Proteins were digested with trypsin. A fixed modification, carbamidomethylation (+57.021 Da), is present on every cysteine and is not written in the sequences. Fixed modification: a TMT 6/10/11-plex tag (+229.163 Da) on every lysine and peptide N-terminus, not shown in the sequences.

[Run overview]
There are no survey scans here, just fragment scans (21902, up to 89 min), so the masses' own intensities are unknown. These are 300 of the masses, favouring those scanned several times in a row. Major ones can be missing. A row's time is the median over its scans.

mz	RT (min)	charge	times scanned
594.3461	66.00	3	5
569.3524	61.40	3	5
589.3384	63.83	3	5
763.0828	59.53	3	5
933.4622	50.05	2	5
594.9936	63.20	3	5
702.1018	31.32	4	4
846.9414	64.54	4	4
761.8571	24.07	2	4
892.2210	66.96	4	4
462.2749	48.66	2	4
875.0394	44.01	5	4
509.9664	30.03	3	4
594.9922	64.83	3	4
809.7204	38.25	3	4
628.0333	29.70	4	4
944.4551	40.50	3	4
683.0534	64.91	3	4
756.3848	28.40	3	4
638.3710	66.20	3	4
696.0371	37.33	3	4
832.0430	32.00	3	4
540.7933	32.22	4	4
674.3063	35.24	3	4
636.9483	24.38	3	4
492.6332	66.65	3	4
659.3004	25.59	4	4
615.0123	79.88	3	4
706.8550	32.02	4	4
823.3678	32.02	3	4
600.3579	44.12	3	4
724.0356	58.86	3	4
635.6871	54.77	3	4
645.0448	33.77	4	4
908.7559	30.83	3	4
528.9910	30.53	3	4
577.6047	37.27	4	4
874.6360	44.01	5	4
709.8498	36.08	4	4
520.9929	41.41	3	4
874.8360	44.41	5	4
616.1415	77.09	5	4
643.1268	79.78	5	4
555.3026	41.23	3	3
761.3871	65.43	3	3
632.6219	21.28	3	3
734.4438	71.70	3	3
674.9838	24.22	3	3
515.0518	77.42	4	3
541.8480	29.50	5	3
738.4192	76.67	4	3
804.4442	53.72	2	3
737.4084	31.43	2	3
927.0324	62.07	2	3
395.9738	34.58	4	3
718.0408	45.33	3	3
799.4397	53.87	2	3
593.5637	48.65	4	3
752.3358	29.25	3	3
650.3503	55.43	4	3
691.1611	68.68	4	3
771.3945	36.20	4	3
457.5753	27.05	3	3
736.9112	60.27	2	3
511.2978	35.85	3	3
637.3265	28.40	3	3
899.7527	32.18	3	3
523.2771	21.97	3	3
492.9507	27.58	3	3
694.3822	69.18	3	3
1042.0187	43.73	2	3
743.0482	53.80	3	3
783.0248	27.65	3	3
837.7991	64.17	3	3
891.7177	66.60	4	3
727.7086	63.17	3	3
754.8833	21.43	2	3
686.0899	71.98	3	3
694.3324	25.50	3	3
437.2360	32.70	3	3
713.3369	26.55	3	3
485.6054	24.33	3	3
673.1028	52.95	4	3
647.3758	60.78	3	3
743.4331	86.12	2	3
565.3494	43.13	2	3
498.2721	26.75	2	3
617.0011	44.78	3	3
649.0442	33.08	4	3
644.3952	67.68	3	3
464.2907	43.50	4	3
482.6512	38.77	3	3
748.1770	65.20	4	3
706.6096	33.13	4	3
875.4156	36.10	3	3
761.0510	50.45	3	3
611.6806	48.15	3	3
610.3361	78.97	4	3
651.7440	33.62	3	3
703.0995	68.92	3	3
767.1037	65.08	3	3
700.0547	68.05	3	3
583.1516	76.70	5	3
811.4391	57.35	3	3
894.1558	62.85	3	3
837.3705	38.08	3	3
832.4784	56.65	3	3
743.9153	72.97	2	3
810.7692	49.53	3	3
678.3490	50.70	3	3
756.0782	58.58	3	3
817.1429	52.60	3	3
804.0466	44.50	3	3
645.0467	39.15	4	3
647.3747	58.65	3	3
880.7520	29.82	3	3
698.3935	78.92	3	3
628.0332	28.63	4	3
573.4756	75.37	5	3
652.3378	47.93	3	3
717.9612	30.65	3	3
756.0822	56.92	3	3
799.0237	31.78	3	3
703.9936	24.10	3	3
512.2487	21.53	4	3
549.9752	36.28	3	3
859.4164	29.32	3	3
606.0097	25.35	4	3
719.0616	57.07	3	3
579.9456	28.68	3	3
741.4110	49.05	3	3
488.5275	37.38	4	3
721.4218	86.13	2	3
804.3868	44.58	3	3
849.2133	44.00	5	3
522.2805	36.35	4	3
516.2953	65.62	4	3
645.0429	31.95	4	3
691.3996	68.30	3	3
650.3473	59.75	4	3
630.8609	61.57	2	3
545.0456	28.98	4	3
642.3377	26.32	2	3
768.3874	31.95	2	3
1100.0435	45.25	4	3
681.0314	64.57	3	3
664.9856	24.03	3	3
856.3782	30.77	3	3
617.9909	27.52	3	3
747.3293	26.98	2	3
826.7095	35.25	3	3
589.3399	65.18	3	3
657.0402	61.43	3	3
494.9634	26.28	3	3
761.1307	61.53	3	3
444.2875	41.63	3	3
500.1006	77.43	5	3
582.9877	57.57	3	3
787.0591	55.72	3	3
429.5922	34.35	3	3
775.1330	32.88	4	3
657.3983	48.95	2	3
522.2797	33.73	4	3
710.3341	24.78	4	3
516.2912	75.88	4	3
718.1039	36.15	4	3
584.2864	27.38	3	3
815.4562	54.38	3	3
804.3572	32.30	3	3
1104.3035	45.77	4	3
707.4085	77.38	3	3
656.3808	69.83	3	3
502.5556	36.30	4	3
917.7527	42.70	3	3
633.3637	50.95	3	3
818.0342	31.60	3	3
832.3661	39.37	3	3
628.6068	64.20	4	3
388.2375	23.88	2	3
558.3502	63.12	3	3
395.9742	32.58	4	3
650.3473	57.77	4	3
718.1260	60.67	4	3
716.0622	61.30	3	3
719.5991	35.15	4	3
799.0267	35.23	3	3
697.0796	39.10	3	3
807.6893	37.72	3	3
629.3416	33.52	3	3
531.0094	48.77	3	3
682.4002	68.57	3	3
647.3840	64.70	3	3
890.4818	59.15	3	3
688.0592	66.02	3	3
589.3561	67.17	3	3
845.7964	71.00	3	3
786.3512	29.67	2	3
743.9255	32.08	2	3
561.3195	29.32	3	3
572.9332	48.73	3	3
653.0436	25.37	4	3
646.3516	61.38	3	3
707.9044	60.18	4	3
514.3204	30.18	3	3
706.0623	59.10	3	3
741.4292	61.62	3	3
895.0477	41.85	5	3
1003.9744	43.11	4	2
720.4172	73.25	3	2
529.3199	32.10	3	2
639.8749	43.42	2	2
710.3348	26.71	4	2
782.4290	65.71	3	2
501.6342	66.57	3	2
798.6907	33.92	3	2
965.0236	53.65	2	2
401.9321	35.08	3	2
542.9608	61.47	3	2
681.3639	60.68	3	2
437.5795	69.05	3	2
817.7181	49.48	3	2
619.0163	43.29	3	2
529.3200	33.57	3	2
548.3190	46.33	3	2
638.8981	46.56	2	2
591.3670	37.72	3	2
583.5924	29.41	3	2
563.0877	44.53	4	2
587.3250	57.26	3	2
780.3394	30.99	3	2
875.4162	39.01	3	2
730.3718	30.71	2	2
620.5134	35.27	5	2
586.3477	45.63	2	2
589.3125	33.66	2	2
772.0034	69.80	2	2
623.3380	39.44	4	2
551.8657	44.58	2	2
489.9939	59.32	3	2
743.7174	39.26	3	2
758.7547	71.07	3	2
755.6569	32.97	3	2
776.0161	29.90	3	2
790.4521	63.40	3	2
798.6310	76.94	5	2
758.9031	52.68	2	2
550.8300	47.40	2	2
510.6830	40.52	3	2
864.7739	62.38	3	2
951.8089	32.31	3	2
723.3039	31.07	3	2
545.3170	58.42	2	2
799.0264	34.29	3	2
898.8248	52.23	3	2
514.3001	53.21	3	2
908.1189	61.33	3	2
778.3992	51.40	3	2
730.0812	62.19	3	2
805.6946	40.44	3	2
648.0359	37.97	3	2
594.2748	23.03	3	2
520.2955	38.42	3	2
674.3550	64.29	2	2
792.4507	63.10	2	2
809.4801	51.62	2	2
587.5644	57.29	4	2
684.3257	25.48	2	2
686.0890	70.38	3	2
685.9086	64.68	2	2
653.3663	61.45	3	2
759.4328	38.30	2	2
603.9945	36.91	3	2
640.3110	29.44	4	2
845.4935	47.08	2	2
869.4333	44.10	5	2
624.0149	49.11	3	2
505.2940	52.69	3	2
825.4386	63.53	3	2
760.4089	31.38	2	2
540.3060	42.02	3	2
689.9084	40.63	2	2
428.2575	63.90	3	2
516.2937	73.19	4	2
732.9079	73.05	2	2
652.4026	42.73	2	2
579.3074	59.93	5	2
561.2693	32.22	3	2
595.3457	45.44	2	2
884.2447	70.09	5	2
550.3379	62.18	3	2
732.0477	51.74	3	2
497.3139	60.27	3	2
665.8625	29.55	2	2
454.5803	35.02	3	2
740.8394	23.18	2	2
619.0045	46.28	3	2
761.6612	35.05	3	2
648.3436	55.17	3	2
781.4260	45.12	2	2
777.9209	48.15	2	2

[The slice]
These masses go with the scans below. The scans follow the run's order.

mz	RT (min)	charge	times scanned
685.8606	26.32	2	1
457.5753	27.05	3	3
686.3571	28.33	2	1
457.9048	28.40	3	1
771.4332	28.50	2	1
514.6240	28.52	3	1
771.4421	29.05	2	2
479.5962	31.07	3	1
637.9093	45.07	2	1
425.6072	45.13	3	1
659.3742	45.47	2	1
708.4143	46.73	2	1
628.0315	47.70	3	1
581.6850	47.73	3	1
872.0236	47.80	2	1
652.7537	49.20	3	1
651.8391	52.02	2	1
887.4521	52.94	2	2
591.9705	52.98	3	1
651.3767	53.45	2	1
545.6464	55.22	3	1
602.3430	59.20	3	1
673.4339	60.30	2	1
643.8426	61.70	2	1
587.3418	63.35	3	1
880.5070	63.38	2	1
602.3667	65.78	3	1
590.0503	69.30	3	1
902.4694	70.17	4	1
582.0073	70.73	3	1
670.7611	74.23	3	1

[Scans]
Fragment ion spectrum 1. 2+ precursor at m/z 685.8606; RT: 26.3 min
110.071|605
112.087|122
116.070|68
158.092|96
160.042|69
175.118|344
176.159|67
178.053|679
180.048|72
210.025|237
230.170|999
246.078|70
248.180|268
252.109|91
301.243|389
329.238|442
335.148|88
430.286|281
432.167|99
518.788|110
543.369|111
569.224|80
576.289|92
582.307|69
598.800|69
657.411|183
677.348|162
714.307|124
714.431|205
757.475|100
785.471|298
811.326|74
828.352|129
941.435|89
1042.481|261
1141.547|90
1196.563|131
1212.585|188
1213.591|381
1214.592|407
Plausible peptides:
1. VTINGAHNCR (0.99)
Fragment assignments: 230.170 (tag ion), 110.071 (imm(H)), 329.238 (b1), 301.243 (a1), 175.118 (y1), 785.471 (b6), 430.286 (b2), 1042.481 (y9), 714.431 (b5), 657.411 (b4), 677.348 (prec-NH3++), 828.352 (y7), 714.307 (y6), 112.087 (imm(R-NH3)), 543.369 (b3), 518.788 (b8++), 757.475 (a6), 432.167 (y3-NH3), 158.092 (y1-NH3), 252.109 (internal HN), 941.435 (y8), 335.148 (y2), 569.224 (y4-NH3), 811.326 (y7-NH3), 598.800 (b9++)

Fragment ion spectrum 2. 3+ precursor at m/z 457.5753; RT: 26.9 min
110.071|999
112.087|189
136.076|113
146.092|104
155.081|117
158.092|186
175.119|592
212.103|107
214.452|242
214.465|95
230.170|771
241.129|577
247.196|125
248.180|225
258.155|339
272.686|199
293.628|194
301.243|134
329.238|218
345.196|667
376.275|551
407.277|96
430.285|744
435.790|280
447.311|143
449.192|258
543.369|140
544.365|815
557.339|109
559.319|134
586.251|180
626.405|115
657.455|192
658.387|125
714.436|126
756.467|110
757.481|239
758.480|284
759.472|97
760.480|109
Same neutral mass as scan 1, at another charge. Recurring here: scan 1's b1, b2, b3, b5 and y1.
Plausible peptides:
1. VTINGAHNCR (0.99)
Fragment assignments: 110.071 (imm(H)), 230.170 (tag ion), 430.285 (b2), 175.119 (y1), 449.192 (y3), 329.238 (b1), 293.628 (y4++), 112.087 (imm(R-NH3)), 158.092 (y1-NH3), 586.251 (y4), 543.369 (b3), 301.243 (a1), 714.436 (b5)

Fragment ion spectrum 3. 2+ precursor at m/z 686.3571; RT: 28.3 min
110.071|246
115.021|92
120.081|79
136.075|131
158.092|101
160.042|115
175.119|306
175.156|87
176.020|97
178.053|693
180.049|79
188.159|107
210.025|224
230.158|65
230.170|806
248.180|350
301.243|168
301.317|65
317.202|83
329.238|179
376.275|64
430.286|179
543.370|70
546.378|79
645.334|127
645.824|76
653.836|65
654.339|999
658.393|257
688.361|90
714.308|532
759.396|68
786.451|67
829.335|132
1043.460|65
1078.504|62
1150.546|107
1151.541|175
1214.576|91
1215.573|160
Relative to scan 1, the neutral mass is about 0.99 Da heavier. Recurring here: scan 1's b1, b2, b3, y1 and y6. Shifted by that mass: scan 1's b4 to 658.393, b6 to 786.451, y7 to 829.335, y9 to 1043.460.
Plausible peptides:
1. VTIN[+0.9840]GAHNCR (0.99)
Fragment assignments: 230.170 (tag ion), 714.308 (y6), 175.119 (y1), 658.393 (b4), 110.071 (imm(H)), 329.238 (b1), 430.286 (b2), 301.243 (a1), 829.335 (y7), 158.092 (y1-NH3), 543.370 (b3), 786.451 (b6), 1043.460 (y9)

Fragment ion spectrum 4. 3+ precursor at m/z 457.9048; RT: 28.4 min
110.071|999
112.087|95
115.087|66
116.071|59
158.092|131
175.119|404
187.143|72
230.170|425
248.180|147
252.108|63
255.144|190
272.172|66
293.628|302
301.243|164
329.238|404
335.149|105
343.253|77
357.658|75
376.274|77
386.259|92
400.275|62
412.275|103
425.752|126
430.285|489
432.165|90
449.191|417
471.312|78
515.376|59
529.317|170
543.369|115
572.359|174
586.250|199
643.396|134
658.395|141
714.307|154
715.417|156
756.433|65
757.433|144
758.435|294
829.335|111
Same neutral mass as scan 3, in a different charge state and at about the same time. Recurring here: scan 3's b1, b2, b3, b4, y1, y6 and y7.
Plausible peptides:
1. VTIN[+0.9840]GAHNCR (0.99)
Fragment assignments: 110.071 (imm(H)), 430.285 (b2), 230.170 (tag ion), 449.191 (y3), 175.119 (y1), 329.238 (b1), 293.628 (y4++), 586.250 (y4), 301.243 (a1), 715.417 (b5), 714.307 (y6), 658.395 (b4), 158.092 (y1-NH3), 543.369 (b3), 829.335 (y7), 335.149 (y2), 412.275 (b2-H2O), 112.087 (imm(R-NH3)), 432.165 (y3-NH3), 357.658 (y6++), 252.108 (internal HN), 515.376 (a3)

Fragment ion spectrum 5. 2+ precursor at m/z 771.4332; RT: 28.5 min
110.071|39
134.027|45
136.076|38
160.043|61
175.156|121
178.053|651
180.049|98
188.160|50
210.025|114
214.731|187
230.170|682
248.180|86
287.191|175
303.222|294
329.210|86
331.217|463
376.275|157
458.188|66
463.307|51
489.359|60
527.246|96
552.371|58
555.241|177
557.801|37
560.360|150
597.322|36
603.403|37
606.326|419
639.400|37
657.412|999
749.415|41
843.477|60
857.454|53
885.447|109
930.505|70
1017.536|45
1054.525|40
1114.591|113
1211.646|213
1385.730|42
Plausible peptides:
1. TPPSSGEPPKS (0.99)
Fragment assignments: 657.412 (y4), 230.170 (tag ion), 331.217 (b1), 606.326 (y10++), 303.222 (a1), 1211.646 (y10), 555.241 (internal PPSSGE), 560.360 (y3), 1114.591 (y9), 885.447 (b7), 930.505 (y7), 458.188 (internal PSSGE), 843.477 (y6), 552.371 (internal PPK), 857.454 (a7), 463.307 (y2), 1017.536 (y8), 639.400 (y4-H2O), 557.801 (y9++), 597.322 (y10-H2O++)

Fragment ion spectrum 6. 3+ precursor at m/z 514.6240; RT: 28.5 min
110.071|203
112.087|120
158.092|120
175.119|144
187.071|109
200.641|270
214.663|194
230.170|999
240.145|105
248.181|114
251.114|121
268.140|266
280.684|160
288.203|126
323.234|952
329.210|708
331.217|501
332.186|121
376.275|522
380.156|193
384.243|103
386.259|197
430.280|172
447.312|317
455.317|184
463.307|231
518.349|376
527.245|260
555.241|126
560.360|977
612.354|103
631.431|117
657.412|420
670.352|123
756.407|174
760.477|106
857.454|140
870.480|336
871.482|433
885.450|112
The same neutral mass as scan 5, in a different charge state and at about the same time. The peaks in common include that scan's b1, b7, y2, y3 and y4.
Plausible peptides:
1. TPPSSGEPPKS (0.99)
Fragment assignments: 230.170 (tag ion), 560.360 (y3), 329.210 (y4++), 331.217 (b1), 657.412 (y4), 463.307 (y2), 756.407 (b6), 280.684 (y3++), 857.454 (a7), 555.241 (internal PPSSGE), 885.450 (b7), 612.354 (b4)

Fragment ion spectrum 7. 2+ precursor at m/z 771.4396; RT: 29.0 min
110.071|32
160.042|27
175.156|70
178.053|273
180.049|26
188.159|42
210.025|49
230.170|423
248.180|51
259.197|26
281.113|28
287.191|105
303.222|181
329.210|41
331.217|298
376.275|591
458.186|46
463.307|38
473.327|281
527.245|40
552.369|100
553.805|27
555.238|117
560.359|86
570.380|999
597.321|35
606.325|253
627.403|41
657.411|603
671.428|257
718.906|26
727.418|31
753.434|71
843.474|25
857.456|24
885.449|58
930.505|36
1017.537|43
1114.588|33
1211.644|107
Same precursor as scan 5. The peaks in common include that scan's y3, y4, y6, y7, y8, y9, y10 and y10++.
Plausible peptides:
1. TPPSSGEPPKS (0.90)
Fragment assignments: 657.411 (y4), 230.170 (tag ion), 331.217 (b1), 606.325 (y10++), 303.222 (a1), 555.238 (internal PPSSGE), 1211.644 (y10), 552.369 (internal PPK), 560.359 (y3), 885.449 (b7), 458.186 (internal PSSGE), 1017.537 (y8), 463.307 (y2), 930.505 (y7), 597.321 (y10-H2O++), 1114.588 (y9), 718.906 (b10++), 843.474 (y6), 857.456 (a7)

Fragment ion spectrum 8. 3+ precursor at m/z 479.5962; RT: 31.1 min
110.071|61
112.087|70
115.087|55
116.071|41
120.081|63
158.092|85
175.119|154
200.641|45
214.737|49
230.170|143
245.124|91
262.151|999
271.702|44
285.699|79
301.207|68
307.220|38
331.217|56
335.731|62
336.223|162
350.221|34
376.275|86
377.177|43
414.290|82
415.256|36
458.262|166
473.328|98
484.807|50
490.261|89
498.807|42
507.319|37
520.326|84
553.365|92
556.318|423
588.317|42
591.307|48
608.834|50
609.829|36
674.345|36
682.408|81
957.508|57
Plausible peptides:
1. ALREM[+15.9949]TLDSR (0.99)
Fragment assignments: 262.151 (y2), 458.262 (prec-CH4SO+++), 175.119 (y1), 230.170 (tag ion), 553.365 (b3-NH3), 245.124 (y2-NH3), 490.261 (y4), 158.092 (y1-NH3), 414.290 (b2), 682.408 (b4-NH3), 285.699 (b3++), 112.087 (imm(R-NH3)), 301.207 (b1), 591.307 (y5), 377.177 (y3), 588.317 (b8++), 674.345 (y6-CH4SO), 350.221 (b4++)

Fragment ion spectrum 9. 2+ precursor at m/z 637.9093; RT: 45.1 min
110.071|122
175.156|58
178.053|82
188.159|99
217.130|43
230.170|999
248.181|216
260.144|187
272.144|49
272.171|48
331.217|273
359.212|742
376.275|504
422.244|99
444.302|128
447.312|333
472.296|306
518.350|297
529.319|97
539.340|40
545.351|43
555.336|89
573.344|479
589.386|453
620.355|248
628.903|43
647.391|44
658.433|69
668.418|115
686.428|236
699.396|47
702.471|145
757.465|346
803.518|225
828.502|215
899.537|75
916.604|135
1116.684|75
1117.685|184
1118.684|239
Plausible peptides:
1. EITIAAAK (0.99)
Fragment assignments: 230.170 (tag ion), 359.212 (b1), 376.275 (y1), 573.344 (b3), 589.386 (y4), 757.465 (b5), 447.312 (y2), 472.296 (b2), 518.350 (y3), 331.217 (a1), 686.428 (b4), 803.518 (y6), 828.502 (b6), 702.471 (y5), 916.604 (y7), 444.302 (a2), 668.418 (b4-H2O), 555.336 (b3-H2O), 899.537 (b7), 658.433 (a4), 545.351 (a3), 628.903 (prec-H2O++)

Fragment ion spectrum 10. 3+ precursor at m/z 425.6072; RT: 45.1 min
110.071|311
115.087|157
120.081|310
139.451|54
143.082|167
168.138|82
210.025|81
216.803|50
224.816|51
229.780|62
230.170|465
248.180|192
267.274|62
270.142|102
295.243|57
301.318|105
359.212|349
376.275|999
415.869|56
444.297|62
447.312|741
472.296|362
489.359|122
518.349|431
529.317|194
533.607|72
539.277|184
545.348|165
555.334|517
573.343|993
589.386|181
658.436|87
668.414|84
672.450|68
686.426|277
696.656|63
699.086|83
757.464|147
The same neutral mass as scan 9, at another charge and at about the same time. Shared peaks include scan 9's b2, b3, b4, b5, y1, y2, y3 and y4.
Plausible peptides:
1. EITIAAAK (0.99)
Fragment assignments: 376.275 (y1), 573.343 (b3), 447.312 (y2), 555.334 (b3-H2O), 230.170 (tag ion), 518.349 (y3), 472.296 (b2), 359.212 (b1), 686.426 (b4), 589.386 (y4), 143.082 (internal AA), 545.348 (a3), 115.087 (internal AA-CO), 757.464 (b5), 658.436 (a4), 668.414 (b4-H2O), 444.297 (a2)

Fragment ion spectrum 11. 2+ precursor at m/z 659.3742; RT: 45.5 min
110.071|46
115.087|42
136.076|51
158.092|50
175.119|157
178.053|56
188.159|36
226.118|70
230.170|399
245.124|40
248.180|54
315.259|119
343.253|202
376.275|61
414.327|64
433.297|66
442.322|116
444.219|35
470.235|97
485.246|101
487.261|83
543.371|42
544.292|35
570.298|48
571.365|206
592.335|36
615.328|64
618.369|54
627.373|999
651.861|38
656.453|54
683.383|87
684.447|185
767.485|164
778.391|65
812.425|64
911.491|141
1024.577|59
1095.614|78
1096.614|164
Plausible peptides:
1. LVELM[+15.9949]PQSR (0.99)
Fragment assignments: 627.373 (prec-CH4SO++), 230.170 (tag ion), 571.365 (b3), 343.253 (b1), 684.447 (b4), 767.485 (b5-CH4SO), 175.119 (y1), 911.491 (y8-CH4SO), 315.259 (a1), 442.322 (b2), 470.235 (y4-NH3), 683.383 (y6-CH4SO), 487.261 (y4), 414.327 (a2), 812.425 (y7-CH4SO), 656.453 (a4), 158.092 (y1-NH3), 570.298 (y5-CH4SO), 543.371 (a3), 245.124 (y2-NH3)

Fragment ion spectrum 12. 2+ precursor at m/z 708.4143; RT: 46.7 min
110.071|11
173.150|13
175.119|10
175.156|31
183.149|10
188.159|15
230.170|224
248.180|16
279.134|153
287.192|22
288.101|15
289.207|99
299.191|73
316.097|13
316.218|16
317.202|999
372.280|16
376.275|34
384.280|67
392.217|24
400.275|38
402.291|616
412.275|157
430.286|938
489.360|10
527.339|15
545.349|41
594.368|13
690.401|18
Plausible peptides: none found

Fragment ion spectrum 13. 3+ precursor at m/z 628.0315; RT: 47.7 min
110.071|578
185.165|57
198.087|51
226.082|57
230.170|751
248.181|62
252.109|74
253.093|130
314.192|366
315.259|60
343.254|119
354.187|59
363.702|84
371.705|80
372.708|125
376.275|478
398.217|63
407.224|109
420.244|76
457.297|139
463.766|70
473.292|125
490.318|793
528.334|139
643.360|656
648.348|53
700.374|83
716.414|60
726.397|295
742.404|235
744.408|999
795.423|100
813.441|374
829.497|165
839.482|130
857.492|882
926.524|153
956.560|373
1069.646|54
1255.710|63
Plausible peptides:
1. LNADTLVIADHNK (0.99)
Fragment assignments: 744.408 (b5), 857.492 (b6), 490.318 (y2), 230.170 (tag ion), 643.360 (b4), 110.071 (imm(H)), 376.275 (y1), 813.441 (y5), 956.560 (b7), 314.192 (y3++), 726.397 (b5-H2O), 742.404 (y4), 829.497 (a6), 926.524 (y6), 528.334 (b3), 457.297 (b2), 253.093 (internal DH), 839.482 (b6-H2O), 473.292 (y2-NH3), 343.254 (b1), 407.224 (y5++), 795.423 (y5-H2O), 371.705 (y4++), 252.109 (internal HN), 463.766 (y6++), 1255.710 (b10), 398.217 (y5-H2O++), 315.259 (a1), 716.414 (a5), 1069.646 (b8)

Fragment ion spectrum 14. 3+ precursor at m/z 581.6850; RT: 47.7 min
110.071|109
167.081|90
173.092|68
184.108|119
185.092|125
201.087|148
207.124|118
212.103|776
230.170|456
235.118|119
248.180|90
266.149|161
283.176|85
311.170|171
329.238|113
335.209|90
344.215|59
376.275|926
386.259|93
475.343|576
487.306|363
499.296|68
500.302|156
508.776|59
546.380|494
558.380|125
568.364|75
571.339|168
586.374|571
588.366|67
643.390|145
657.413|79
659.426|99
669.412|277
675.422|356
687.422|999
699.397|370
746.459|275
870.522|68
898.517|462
Plausible peptides:
1. VGTVTPNVAEAVK (0.99)
Fragment assignments: 687.422 (b5), 376.275 (y1), 212.103 (internal PN), 475.343 (y2), 586.374 (b4), 546.380 (y3), 898.517 (b7), 230.170 (tag ion), 699.397 (y12-NH3++), 487.306 (b3), 675.422 (y4), 669.412 (b5-H2O), 746.459 (y5), 311.170 (internal PNV), 201.087 (internal AE), 558.380 (a4), 184.108 (internal PN-CO), 329.238 (b1), 659.426 (a5), 386.259 (b2), 657.413 (y4-H2O), 568.364 (b4-H2O), 173.092 (internal AE-CO), 870.522 (a7)

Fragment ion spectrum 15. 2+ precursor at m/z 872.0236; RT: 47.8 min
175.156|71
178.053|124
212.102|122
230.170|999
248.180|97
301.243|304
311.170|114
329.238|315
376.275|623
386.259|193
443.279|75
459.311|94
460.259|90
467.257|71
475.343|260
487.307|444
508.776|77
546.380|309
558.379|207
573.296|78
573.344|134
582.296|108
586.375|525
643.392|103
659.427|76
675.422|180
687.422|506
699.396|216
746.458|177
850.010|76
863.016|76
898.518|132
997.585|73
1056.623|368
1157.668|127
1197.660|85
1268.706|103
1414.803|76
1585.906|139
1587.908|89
Same neutral mass as scan 14, in a different charge state and at about the same time. Shared peaks include that scan's b4, b5, b7, y1, y2, y3, y4 and y5.
Plausible peptides:
1. VGTVTPNVAEAVK (0.99)
Fragment assignments: 230.170 (tag ion), 376.275 (y1), 586.375 (b4), 687.422 (b5), 487.307 (b3), 1056.623 (y8), 329.238 (b1), 546.380 (y3), 301.243 (a1), 475.343 (y2), 699.396 (y12-NH3++), 558.379 (a4), 386.259 (b2), 675.422 (y4), 746.458 (y5), 898.518 (b7), 1157.668 (y9), 212.102 (internal PN), 311.170 (internal PNV), 1268.706 (b11), 459.311 (a3), 1197.660 (b10), 863.016 (prec-H2O++), 659.427 (a5), 1414.803 (y12), 997.585 (b8)

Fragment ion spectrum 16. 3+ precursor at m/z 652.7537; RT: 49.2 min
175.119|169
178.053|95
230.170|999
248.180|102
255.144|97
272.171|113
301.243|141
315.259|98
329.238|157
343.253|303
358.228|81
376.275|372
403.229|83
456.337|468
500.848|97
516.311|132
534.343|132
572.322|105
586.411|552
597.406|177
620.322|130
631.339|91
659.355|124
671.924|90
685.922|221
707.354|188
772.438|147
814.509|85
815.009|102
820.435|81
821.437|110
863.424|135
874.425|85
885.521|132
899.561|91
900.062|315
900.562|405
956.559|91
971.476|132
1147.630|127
Plausible peptides:
1. VNESLLAGKPIK (0.99)
Fragment assignments: 230.170 (tag ion), 586.411 (y3), 376.275 (y1), 685.922 (b9++), 329.238 (b1), 772.438 (b5), 301.243 (a1), 885.521 (b6), 659.355 (b4), 572.322 (b3), 815.009 (y11++ iso1), 500.848 (y5++), 956.559 (b7), 814.509 (y11++)

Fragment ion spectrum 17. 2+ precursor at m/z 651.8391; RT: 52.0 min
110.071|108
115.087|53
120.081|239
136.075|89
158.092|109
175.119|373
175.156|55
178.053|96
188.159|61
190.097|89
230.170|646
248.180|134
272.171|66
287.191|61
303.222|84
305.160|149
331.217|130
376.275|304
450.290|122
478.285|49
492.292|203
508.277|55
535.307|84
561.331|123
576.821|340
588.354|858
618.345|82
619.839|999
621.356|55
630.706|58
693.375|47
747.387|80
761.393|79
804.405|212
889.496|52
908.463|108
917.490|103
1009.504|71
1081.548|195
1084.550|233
Plausible peptides:
1. TFGM[+15.9949]EGLFR (0.99)
Fragment assignments: 619.839 (prec-CH4SO++), 230.170 (tag ion), 175.119 (y1), 120.081 (imm(F)), 804.405 (b6-CH4SO), 492.292 (y4), 305.160 (y2-NH3), 331.217 (b1), 450.290 (a2), 158.092 (y1-NH3), 908.463 (y8-CH4SO), 917.490 (b7-CH4SO), 535.307 (b3), 303.222 (a1), 618.345 (b4-CH4SO), 747.387 (b5-CH4SO), 761.393 (y7-CH4SO), 478.285 (b2)

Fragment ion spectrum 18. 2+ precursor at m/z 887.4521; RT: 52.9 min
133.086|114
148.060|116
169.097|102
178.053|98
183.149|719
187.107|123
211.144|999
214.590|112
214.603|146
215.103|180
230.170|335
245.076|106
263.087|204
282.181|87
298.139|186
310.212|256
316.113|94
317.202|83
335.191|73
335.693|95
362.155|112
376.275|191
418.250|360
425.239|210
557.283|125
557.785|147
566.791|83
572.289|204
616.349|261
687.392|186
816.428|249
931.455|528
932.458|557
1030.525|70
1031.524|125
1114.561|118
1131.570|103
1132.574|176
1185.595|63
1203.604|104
Plausible peptides:
1. STPTAEDVTAPLVDE (0.99)
Fragment assignments: 932.458 (b7 iso1), 931.455 (b7), 418.250 (b2), 230.170 (tag ion), 616.349 (b4), 310.212 (internal PLV), 816.428 (b6), 425.239 (internal PLVD), 572.289 (y5), 263.087 (y2), 687.392 (b5), 148.060 (y1), 362.155 (y3), 245.076 (y2-H2O), 1131.570 (b9), 316.113 (internal AED), 282.181 (internal APL), 317.202 (b1), 1030.525 (b8)

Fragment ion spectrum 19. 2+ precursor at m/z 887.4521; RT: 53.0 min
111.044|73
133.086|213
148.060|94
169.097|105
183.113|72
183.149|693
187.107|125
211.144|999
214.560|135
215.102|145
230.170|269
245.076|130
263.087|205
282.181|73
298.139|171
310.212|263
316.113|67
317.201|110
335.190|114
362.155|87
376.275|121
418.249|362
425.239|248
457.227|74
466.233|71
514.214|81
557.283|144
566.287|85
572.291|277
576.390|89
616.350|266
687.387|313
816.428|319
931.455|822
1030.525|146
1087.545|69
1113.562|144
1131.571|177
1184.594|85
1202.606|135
The same precursor as scan 18 and at about the same time. Recurring here: scan 18's b6, b7, b8, b9, y1, y2, y3 and y5.
Plausible peptides:
1. STPTAEDVTAPLVDE (0.99)
Fragment assignments: 211.144 (internal PL), 931.455 (b7), 183.149 (internal PL-CO), 418.249 (b2), 816.428 (b6), 687.387 (b5), 572.291 (y5), 230.170 (tag ion), 616.350 (b4), 310.212 (internal PLV), 425.239 (internal PLVD), 263.087 (y2), 1131.571 (b9), 1030.525 (b8), 215.102 (internal DV), 1113.562 (b9-H2O), 1202.606 (b10), 245.076 (y2-H2O), 187.107 (internal DV-CO), 317.201 (b1), 169.097 (internal AP), 148.060 (y1), 362.155 (y3), 1184.594 (b10-H2O), 514.214 (internal PTAED), 457.227 (y4-H2O), 282.181 (internal APL), 316.113 (internal AED)

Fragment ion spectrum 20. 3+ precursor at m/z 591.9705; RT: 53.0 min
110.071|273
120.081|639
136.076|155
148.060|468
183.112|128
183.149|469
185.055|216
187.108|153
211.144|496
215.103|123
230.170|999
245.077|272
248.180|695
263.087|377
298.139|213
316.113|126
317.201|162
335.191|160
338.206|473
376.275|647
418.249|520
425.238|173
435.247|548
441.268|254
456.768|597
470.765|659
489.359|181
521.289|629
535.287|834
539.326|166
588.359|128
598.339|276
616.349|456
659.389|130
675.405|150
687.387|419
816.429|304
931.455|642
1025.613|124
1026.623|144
The same neutral mass as scan 18, in a different charge state and at about the same time. The peaks in common include scan 18's b1, b2, b4, b5, b6, b7, y1 and y2.
Plausible peptides:
1. STPTAEDVTAPLVDE (0.99)
Fragment assignments: 230.170 (tag ion), 931.455 (b7), 418.249 (b2), 148.060 (y1), 616.349 (b4), 687.387 (b5), 263.087 (y2), 816.429 (b6), 598.339 (b4-H2O), 245.077 (y2-H2O), 425.238 (internal PLVD), 317.201 (b1), 659.389 (a5), 588.359 (a4), 316.113 (internal AED)

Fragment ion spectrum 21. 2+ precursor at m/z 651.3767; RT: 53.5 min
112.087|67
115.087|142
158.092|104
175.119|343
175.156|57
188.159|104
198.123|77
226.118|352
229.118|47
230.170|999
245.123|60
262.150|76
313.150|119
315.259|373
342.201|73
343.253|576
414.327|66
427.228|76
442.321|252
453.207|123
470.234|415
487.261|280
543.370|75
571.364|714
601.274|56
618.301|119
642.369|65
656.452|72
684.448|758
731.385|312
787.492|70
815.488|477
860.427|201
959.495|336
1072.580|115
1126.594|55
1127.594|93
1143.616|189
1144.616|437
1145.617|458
Against scan 11, the neutral mass is about 15.99 Da lighter. The peaks in common include that scan's b1, b2, b3, b4, y1 and y4.
Plausible peptides:
1. LVELMPQSR (0.99)
Fragment assignments: 230.170 (tag ion), 684.448 (b4), 571.364 (b3), 343.253 (b1), 815.488 (b5), 470.234 (y4-NH3), 315.259 (a1), 226.118 (internal PQ), 175.119 (y1), 959.495 (y8), 731.385 (y6), 487.261 (y4), 442.321 (b2), 860.427 (y7), 618.301 (y5), 313.150 (internal PQS), 158.092 (y1-NH3), 198.123 (internal PQ-CO), 262.150 (y2), 543.370 (a3), 342.201 (internal VEL), 656.452 (a4), 787.492 (a5), 112.087 (imm(R-NH3)), 414.327 (a2), 642.369 (prec-H2O++), 245.123 (y2-NH3), 601.274 (y5-NH3), 229.118 (internal VE)

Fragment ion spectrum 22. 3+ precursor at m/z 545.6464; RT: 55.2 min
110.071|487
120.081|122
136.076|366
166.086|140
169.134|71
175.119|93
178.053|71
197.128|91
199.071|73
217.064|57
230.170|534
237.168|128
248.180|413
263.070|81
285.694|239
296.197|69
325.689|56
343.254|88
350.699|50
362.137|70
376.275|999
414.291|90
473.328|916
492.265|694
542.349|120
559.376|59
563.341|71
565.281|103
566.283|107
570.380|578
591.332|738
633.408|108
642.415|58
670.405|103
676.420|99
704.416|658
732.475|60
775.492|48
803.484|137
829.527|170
Plausible peptides:
1. FDVIVM[+15.9949]DPPK (0.99)
Fragment assignments: 376.275 (y1), 473.328 (y2), 591.332 (b3), 492.265 (b2), 704.416 (b4), 570.380 (y3), 230.170 (tag ion), 285.694 (y3++), 803.484 (b5), 237.168 (y2++), 120.081 (imm(F)), 676.420 (a4), 263.070 (internal M[+15.9949]D), 563.341 (a3), 362.137 (internal VM[+15.9949]D), 775.492 (a5)
Another precursor seems to contribute: LAQQHPVVVLFR (3+, m/z 546.00): 175.119 (y1), 414.291 (b2), 542.349 (b3), 633.408 (y5), 670.405 (b4), 732.475 (y6), 829.527 (y7)

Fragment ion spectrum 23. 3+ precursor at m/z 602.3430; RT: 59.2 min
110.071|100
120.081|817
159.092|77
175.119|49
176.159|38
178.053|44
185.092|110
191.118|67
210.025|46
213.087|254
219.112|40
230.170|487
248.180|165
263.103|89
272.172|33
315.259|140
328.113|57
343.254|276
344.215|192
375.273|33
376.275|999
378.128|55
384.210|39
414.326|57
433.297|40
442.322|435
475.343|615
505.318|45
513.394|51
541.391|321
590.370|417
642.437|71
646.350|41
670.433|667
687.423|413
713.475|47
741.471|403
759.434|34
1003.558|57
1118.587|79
Plausible peptides:
1. IVVEAFDDPDVK (0.99)
Fragment assignments: 376.275 (y1), 120.081 (imm(F)), 670.433 (b4), 475.343 (y2), 230.170 (tag ion), 442.322 (b2), 590.370 (y3), 687.423 (y4), 741.471 (b5), 541.391 (b3), 343.254 (b1), 213.087 (internal DP), 344.215 (y4++), 315.259 (a1), 185.092 (internal DP-CO), 263.103 (internal FD), 1118.587 (b8), 642.437 (a4), 191.118 (internal AF-CO), 414.326 (a2), 1003.558 (b7), 328.113 (internal DDP), 378.128 (internal FDD), 513.394 (a3), 713.475 (a5), 219.112 (internal AF)

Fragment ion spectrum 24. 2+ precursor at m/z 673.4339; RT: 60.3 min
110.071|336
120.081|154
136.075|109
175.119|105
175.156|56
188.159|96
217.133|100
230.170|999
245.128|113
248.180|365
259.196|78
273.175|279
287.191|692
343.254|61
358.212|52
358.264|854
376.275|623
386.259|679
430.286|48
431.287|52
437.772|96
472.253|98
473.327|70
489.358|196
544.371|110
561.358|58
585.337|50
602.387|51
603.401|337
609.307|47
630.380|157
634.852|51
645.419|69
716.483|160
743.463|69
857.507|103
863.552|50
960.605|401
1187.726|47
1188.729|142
Plausible peptides:
1. GVPFINLK (0.99)
Fragment assignments: 230.170 (tag ion), 358.264 (a2), 287.191 (b1), 386.259 (b2), 376.275 (y1), 960.605 (y6), 603.401 (y3), 489.358 (y2), 716.483 (y4), 630.380 (b4), 120.081 (imm(F)), 245.128 (internal PF), 857.507 (b6), 217.133 (internal PF-CO), 472.253 (internal PFIN), 259.196 (a1), 743.463 (b5), 358.212 (internal PFI), 602.387 (a4), 585.337 (internal PFINL), 863.552 (y5)

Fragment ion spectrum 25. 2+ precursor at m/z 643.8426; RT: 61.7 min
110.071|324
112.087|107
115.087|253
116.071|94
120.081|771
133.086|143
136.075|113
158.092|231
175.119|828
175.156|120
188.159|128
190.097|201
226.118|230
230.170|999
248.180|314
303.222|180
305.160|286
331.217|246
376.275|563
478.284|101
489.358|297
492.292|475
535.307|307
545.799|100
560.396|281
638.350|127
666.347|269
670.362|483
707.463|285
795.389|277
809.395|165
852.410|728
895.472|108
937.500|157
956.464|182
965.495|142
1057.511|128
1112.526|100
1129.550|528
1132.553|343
Relative to scan 17, the neutral mass is about 15.99 Da lighter. The peaks in common include that scan's b1, b2, b3, y1 and y4.
Plausible peptides:
1. TFGMEGLFR (0.99)
Fragment assignments: 230.170 (tag ion), 175.119 (y1), 120.081 (imm(F)), 852.410 (b6), 492.292 (y4), 535.307 (b3), 305.160 (y2-NH3), 795.389 (b5), 666.347 (b4), 331.217 (b1), 158.092 (y1-NH3), 956.464 (y8), 303.222 (a1), 809.395 (y7), 937.500 (a7), 965.495 (b7), 638.350 (a4), 112.087 (imm(R-NH3)), 478.284 (b2)

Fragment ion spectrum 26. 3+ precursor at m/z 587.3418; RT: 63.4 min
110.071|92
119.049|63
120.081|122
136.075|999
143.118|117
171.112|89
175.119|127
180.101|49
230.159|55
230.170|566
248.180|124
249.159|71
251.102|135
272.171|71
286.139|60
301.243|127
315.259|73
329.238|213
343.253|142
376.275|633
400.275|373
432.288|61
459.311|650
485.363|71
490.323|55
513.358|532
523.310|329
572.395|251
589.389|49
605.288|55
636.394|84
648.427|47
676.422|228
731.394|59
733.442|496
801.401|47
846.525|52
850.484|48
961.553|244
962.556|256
Plausible peptides:
1. VALYGIDYLM[+15.9949]K (0.99)
Fragment assignments: 136.075 (imm(Y)), 459.311 (y2-CH4SO), 376.275 (y1), 230.170 (tag ion), 513.358 (b3), 733.442 (b5), 400.275 (b2), 523.310 (y2), 962.556 (b7 iso1), 572.395 (y3-CH4SO), 961.553 (b7), 676.422 (b4), 329.238 (b1), 301.243 (a1), 143.118 (internal GI-CO), 171.112 (internal GI), 636.394 (y3), 485.363 (a3), 286.139 (internal GID), 846.525 (b6), 850.484 (y5-CH4SO), 648.427 (a4)

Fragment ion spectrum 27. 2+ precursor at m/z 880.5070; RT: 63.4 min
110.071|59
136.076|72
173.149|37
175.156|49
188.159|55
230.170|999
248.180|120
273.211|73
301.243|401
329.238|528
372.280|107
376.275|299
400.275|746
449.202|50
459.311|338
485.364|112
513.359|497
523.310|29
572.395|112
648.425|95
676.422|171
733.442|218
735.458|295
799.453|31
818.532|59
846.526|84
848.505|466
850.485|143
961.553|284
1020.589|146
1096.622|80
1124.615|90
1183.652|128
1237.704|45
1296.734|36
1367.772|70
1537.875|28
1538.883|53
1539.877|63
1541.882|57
Same neutral mass as scan 26, in a different charge state and at about the same time. Recurring here: scan 26's b2, b3, b4, b5, b6, b7, y1 and y2.
Plausible peptides:
1. VALYGIDYLM[+15.9949]K (0.99)
Fragment assignments: 230.170 (tag ion), 400.275 (b2), 329.238 (b1), 513.359 (b3), 848.505 (prec-CH4SO++), 301.243 (a1), 459.311 (y2-CH4SO), 376.275 (y1), 735.458 (y4-CH4SO), 961.553 (b7), 733.442 (b5), 676.422 (b4), 1020.589 (y7-CH4SO), 850.485 (y5-CH4SO), 1183.652 (y8-CH4SO), 572.395 (y3-CH4SO), 485.364 (a3), 372.280 (a2), 648.425 (a4), 1124.615 (b8), 846.526 (b6), 1096.622 (a8), 136.076 (imm(Y)), 1367.772 (y10-CH4SO), 818.532 (a6), 449.202 (internal YGID), 1237.704 (b9), 1296.734 (y9-CH4SO), 799.453 (y4), 523.310 (y2)

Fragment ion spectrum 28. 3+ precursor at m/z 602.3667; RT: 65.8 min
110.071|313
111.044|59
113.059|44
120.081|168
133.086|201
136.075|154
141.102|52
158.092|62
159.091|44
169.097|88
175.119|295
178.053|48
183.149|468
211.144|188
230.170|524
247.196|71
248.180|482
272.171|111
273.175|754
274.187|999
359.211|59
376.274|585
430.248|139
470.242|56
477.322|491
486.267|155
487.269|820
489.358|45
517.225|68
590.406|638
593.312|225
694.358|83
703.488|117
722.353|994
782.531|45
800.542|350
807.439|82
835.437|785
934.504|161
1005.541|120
Plausible peptides:
1. EAYELVAPILTK (0.99)
Fragment assignments: 722.353 (b4), 835.437 (b5), 590.406 (y3), 376.274 (y1), 230.170 (tag ion), 477.322 (y2), 183.149 (internal PI-CO), 800.542 (y5), 593.312 (b3), 211.144 (internal PI), 934.504 (b6), 136.075 (imm(Y)), 430.248 (b2), 1005.541 (b7), 703.488 (y4), 169.097 (internal AP), 694.358 (a4), 807.439 (a5), 359.211 (b1), 141.102 (internal AP-CO), 782.531 (y5-H2O)

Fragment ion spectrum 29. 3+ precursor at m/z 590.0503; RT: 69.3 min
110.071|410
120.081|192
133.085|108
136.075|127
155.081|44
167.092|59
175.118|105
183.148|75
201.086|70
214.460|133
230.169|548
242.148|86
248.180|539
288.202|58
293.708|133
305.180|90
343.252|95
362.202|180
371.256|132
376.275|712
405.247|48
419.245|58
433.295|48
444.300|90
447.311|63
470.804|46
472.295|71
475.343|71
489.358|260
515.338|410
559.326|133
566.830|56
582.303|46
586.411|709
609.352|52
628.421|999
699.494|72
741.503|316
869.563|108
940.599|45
Plausible peptides:
1. TLALLQAELPLK (0.99)
Fragment assignments: 628.421 (b4), 376.275 (y1), 586.411 (y3), 230.169 (tag ion), 515.338 (b3), 741.503 (b5), 489.358 (y2), 293.708 (y3++), 869.563 (b6), 444.300 (b2), 242.148 (internal LQ), 699.494 (y4), 201.086 (internal AE), 940.599 (b7)

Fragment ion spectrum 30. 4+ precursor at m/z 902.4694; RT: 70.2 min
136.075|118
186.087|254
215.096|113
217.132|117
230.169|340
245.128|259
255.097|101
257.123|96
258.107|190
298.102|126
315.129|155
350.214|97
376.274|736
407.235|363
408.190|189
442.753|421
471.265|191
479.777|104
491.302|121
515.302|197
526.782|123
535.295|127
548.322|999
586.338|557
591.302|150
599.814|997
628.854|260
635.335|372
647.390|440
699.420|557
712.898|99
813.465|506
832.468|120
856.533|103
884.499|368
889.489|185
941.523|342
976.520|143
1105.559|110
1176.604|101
Plausible peptides:
1. AVDAINAGQEAVVVLDQTPFYAESGGQVGDK (0.99)
Fragment assignments: 548.322 (y3), 376.274 (y1), 586.338 (b4), 699.420 (b5), 813.465 (b6), 647.390 (y4), 884.499 (b7), 941.523 (b8), 230.169 (tag ion), 245.128 (internal PF), 186.087 (internal NA), 515.302 (b3), 258.107 (internal QE), 408.190 (internal PFY), 889.489 (y7), 315.129 (internal GQE), 976.520 (y8), 491.302 (y2), 832.468 (y6), 136.075 (imm(Y)), 217.132 (internal PF-CO), 1105.559 (y9), 1176.604 (y10), 257.123 (internal AGQ)

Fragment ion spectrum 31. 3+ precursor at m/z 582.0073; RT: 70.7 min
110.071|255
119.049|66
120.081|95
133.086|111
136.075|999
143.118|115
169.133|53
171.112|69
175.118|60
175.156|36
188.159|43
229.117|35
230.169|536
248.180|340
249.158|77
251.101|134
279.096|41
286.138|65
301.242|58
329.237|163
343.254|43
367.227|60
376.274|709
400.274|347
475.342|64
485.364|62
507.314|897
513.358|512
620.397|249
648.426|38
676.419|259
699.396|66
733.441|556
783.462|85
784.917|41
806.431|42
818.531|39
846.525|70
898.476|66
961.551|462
Against scan 27, the neutral mass is about 16.00 Da lighter. Shared peaks include that scan's b1, b2, b3, b4, b5, b6, b7 and y1. Shifted by that mass: scan 27's y2 to 507.314, y4 to 783.462.
Plausible peptides:
1. VALYGIDYLMK (0.99)
Fragment assignments: 136.075 (imm(Y)), 507.314 (y2), 376.274 (y1), 733.441 (b5), 230.169 (tag ion), 513.358 (b3), 961.551 (b7), 400.274 (b2), 676.419 (b4), 620.397 (y3), 329.237 (b1), 251.101 (internal DY-CO), 143.118 (internal GI-CO), 783.462 (y4), 846.525 (b6), 171.112 (internal GI), 286.138 (internal GID), 485.364 (a3), 301.242 (a1), 279.096 (internal DY), 818.531 (a6), 648.426 (a4), 229.117 (internal ID)

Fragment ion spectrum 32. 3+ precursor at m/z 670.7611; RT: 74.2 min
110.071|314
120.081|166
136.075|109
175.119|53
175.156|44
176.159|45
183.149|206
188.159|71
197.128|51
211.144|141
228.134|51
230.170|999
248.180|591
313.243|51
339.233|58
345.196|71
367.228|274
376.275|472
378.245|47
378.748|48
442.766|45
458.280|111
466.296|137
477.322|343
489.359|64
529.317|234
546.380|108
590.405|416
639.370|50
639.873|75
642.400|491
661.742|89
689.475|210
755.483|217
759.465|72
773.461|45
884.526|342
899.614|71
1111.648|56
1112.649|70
Plausible peptides:
1. DLALIEINPLVITK (0.99)
Fragment assignments: 230.170 (tag ion), 642.400 (b4), 376.275 (y1), 590.405 (y3), 477.322 (y2), 884.526 (b6), 529.317 (b3), 755.483 (b5), 689.475 (y4), 183.149 (internal PL-CO), 211.144 (internal PL), 458.280 (b2), 899.614 (y6), 345.196 (b1), 1112.649 (b8 iso1), 1111.648 (b8), 228.134 (internal IN)

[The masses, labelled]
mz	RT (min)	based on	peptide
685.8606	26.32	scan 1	VTINGAHNCR
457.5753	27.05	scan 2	VTINGAHNCR
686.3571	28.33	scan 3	VTIN[+0.9840]GAHNCR
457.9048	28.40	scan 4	VTIN[+0.9840]GAHNCR
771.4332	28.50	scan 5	TPPSSGEPPKS
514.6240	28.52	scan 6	TPPSSGEPPKS
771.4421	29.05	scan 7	TPPSSGEPPKS
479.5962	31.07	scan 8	ALREM[+15.9949]TLDSR
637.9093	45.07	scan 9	EITIAAAK
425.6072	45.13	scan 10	EITIAAAK
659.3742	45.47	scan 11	LVELM[+15.9949]PQSR
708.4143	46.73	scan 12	unassigned
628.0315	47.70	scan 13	LNADTLVIADHNK
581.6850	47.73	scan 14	VGTVTPNVAEAVK
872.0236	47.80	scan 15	VGTVTPNVAEAVK
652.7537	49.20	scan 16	VNESLLAGKPIK
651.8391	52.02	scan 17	TFGM[+15.9949]EGLFR
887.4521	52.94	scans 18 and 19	STPTAEDVTAPLVDE
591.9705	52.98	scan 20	STPTAEDVTAPLVDE
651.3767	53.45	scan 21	LVELMPQSR
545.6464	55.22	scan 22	FDVIVM[+15.9949]DPPK
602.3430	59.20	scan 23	IVVEAFDDPDVK
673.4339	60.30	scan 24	GVPFINLK
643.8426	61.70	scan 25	TFGMEGLFR
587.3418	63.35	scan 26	VALYGIDYLM[+15.9949]K
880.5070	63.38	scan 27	VALYGIDYLM[+15.9949]K
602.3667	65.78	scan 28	EAYELVAPILTK
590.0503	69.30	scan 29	TLALLQAELPLK
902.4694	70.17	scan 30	AVDAINAGQEAVVVLDQTPFYAESGGQVGDK
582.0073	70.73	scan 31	VALYGIDYLMK
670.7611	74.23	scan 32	DLALIEINPLVITK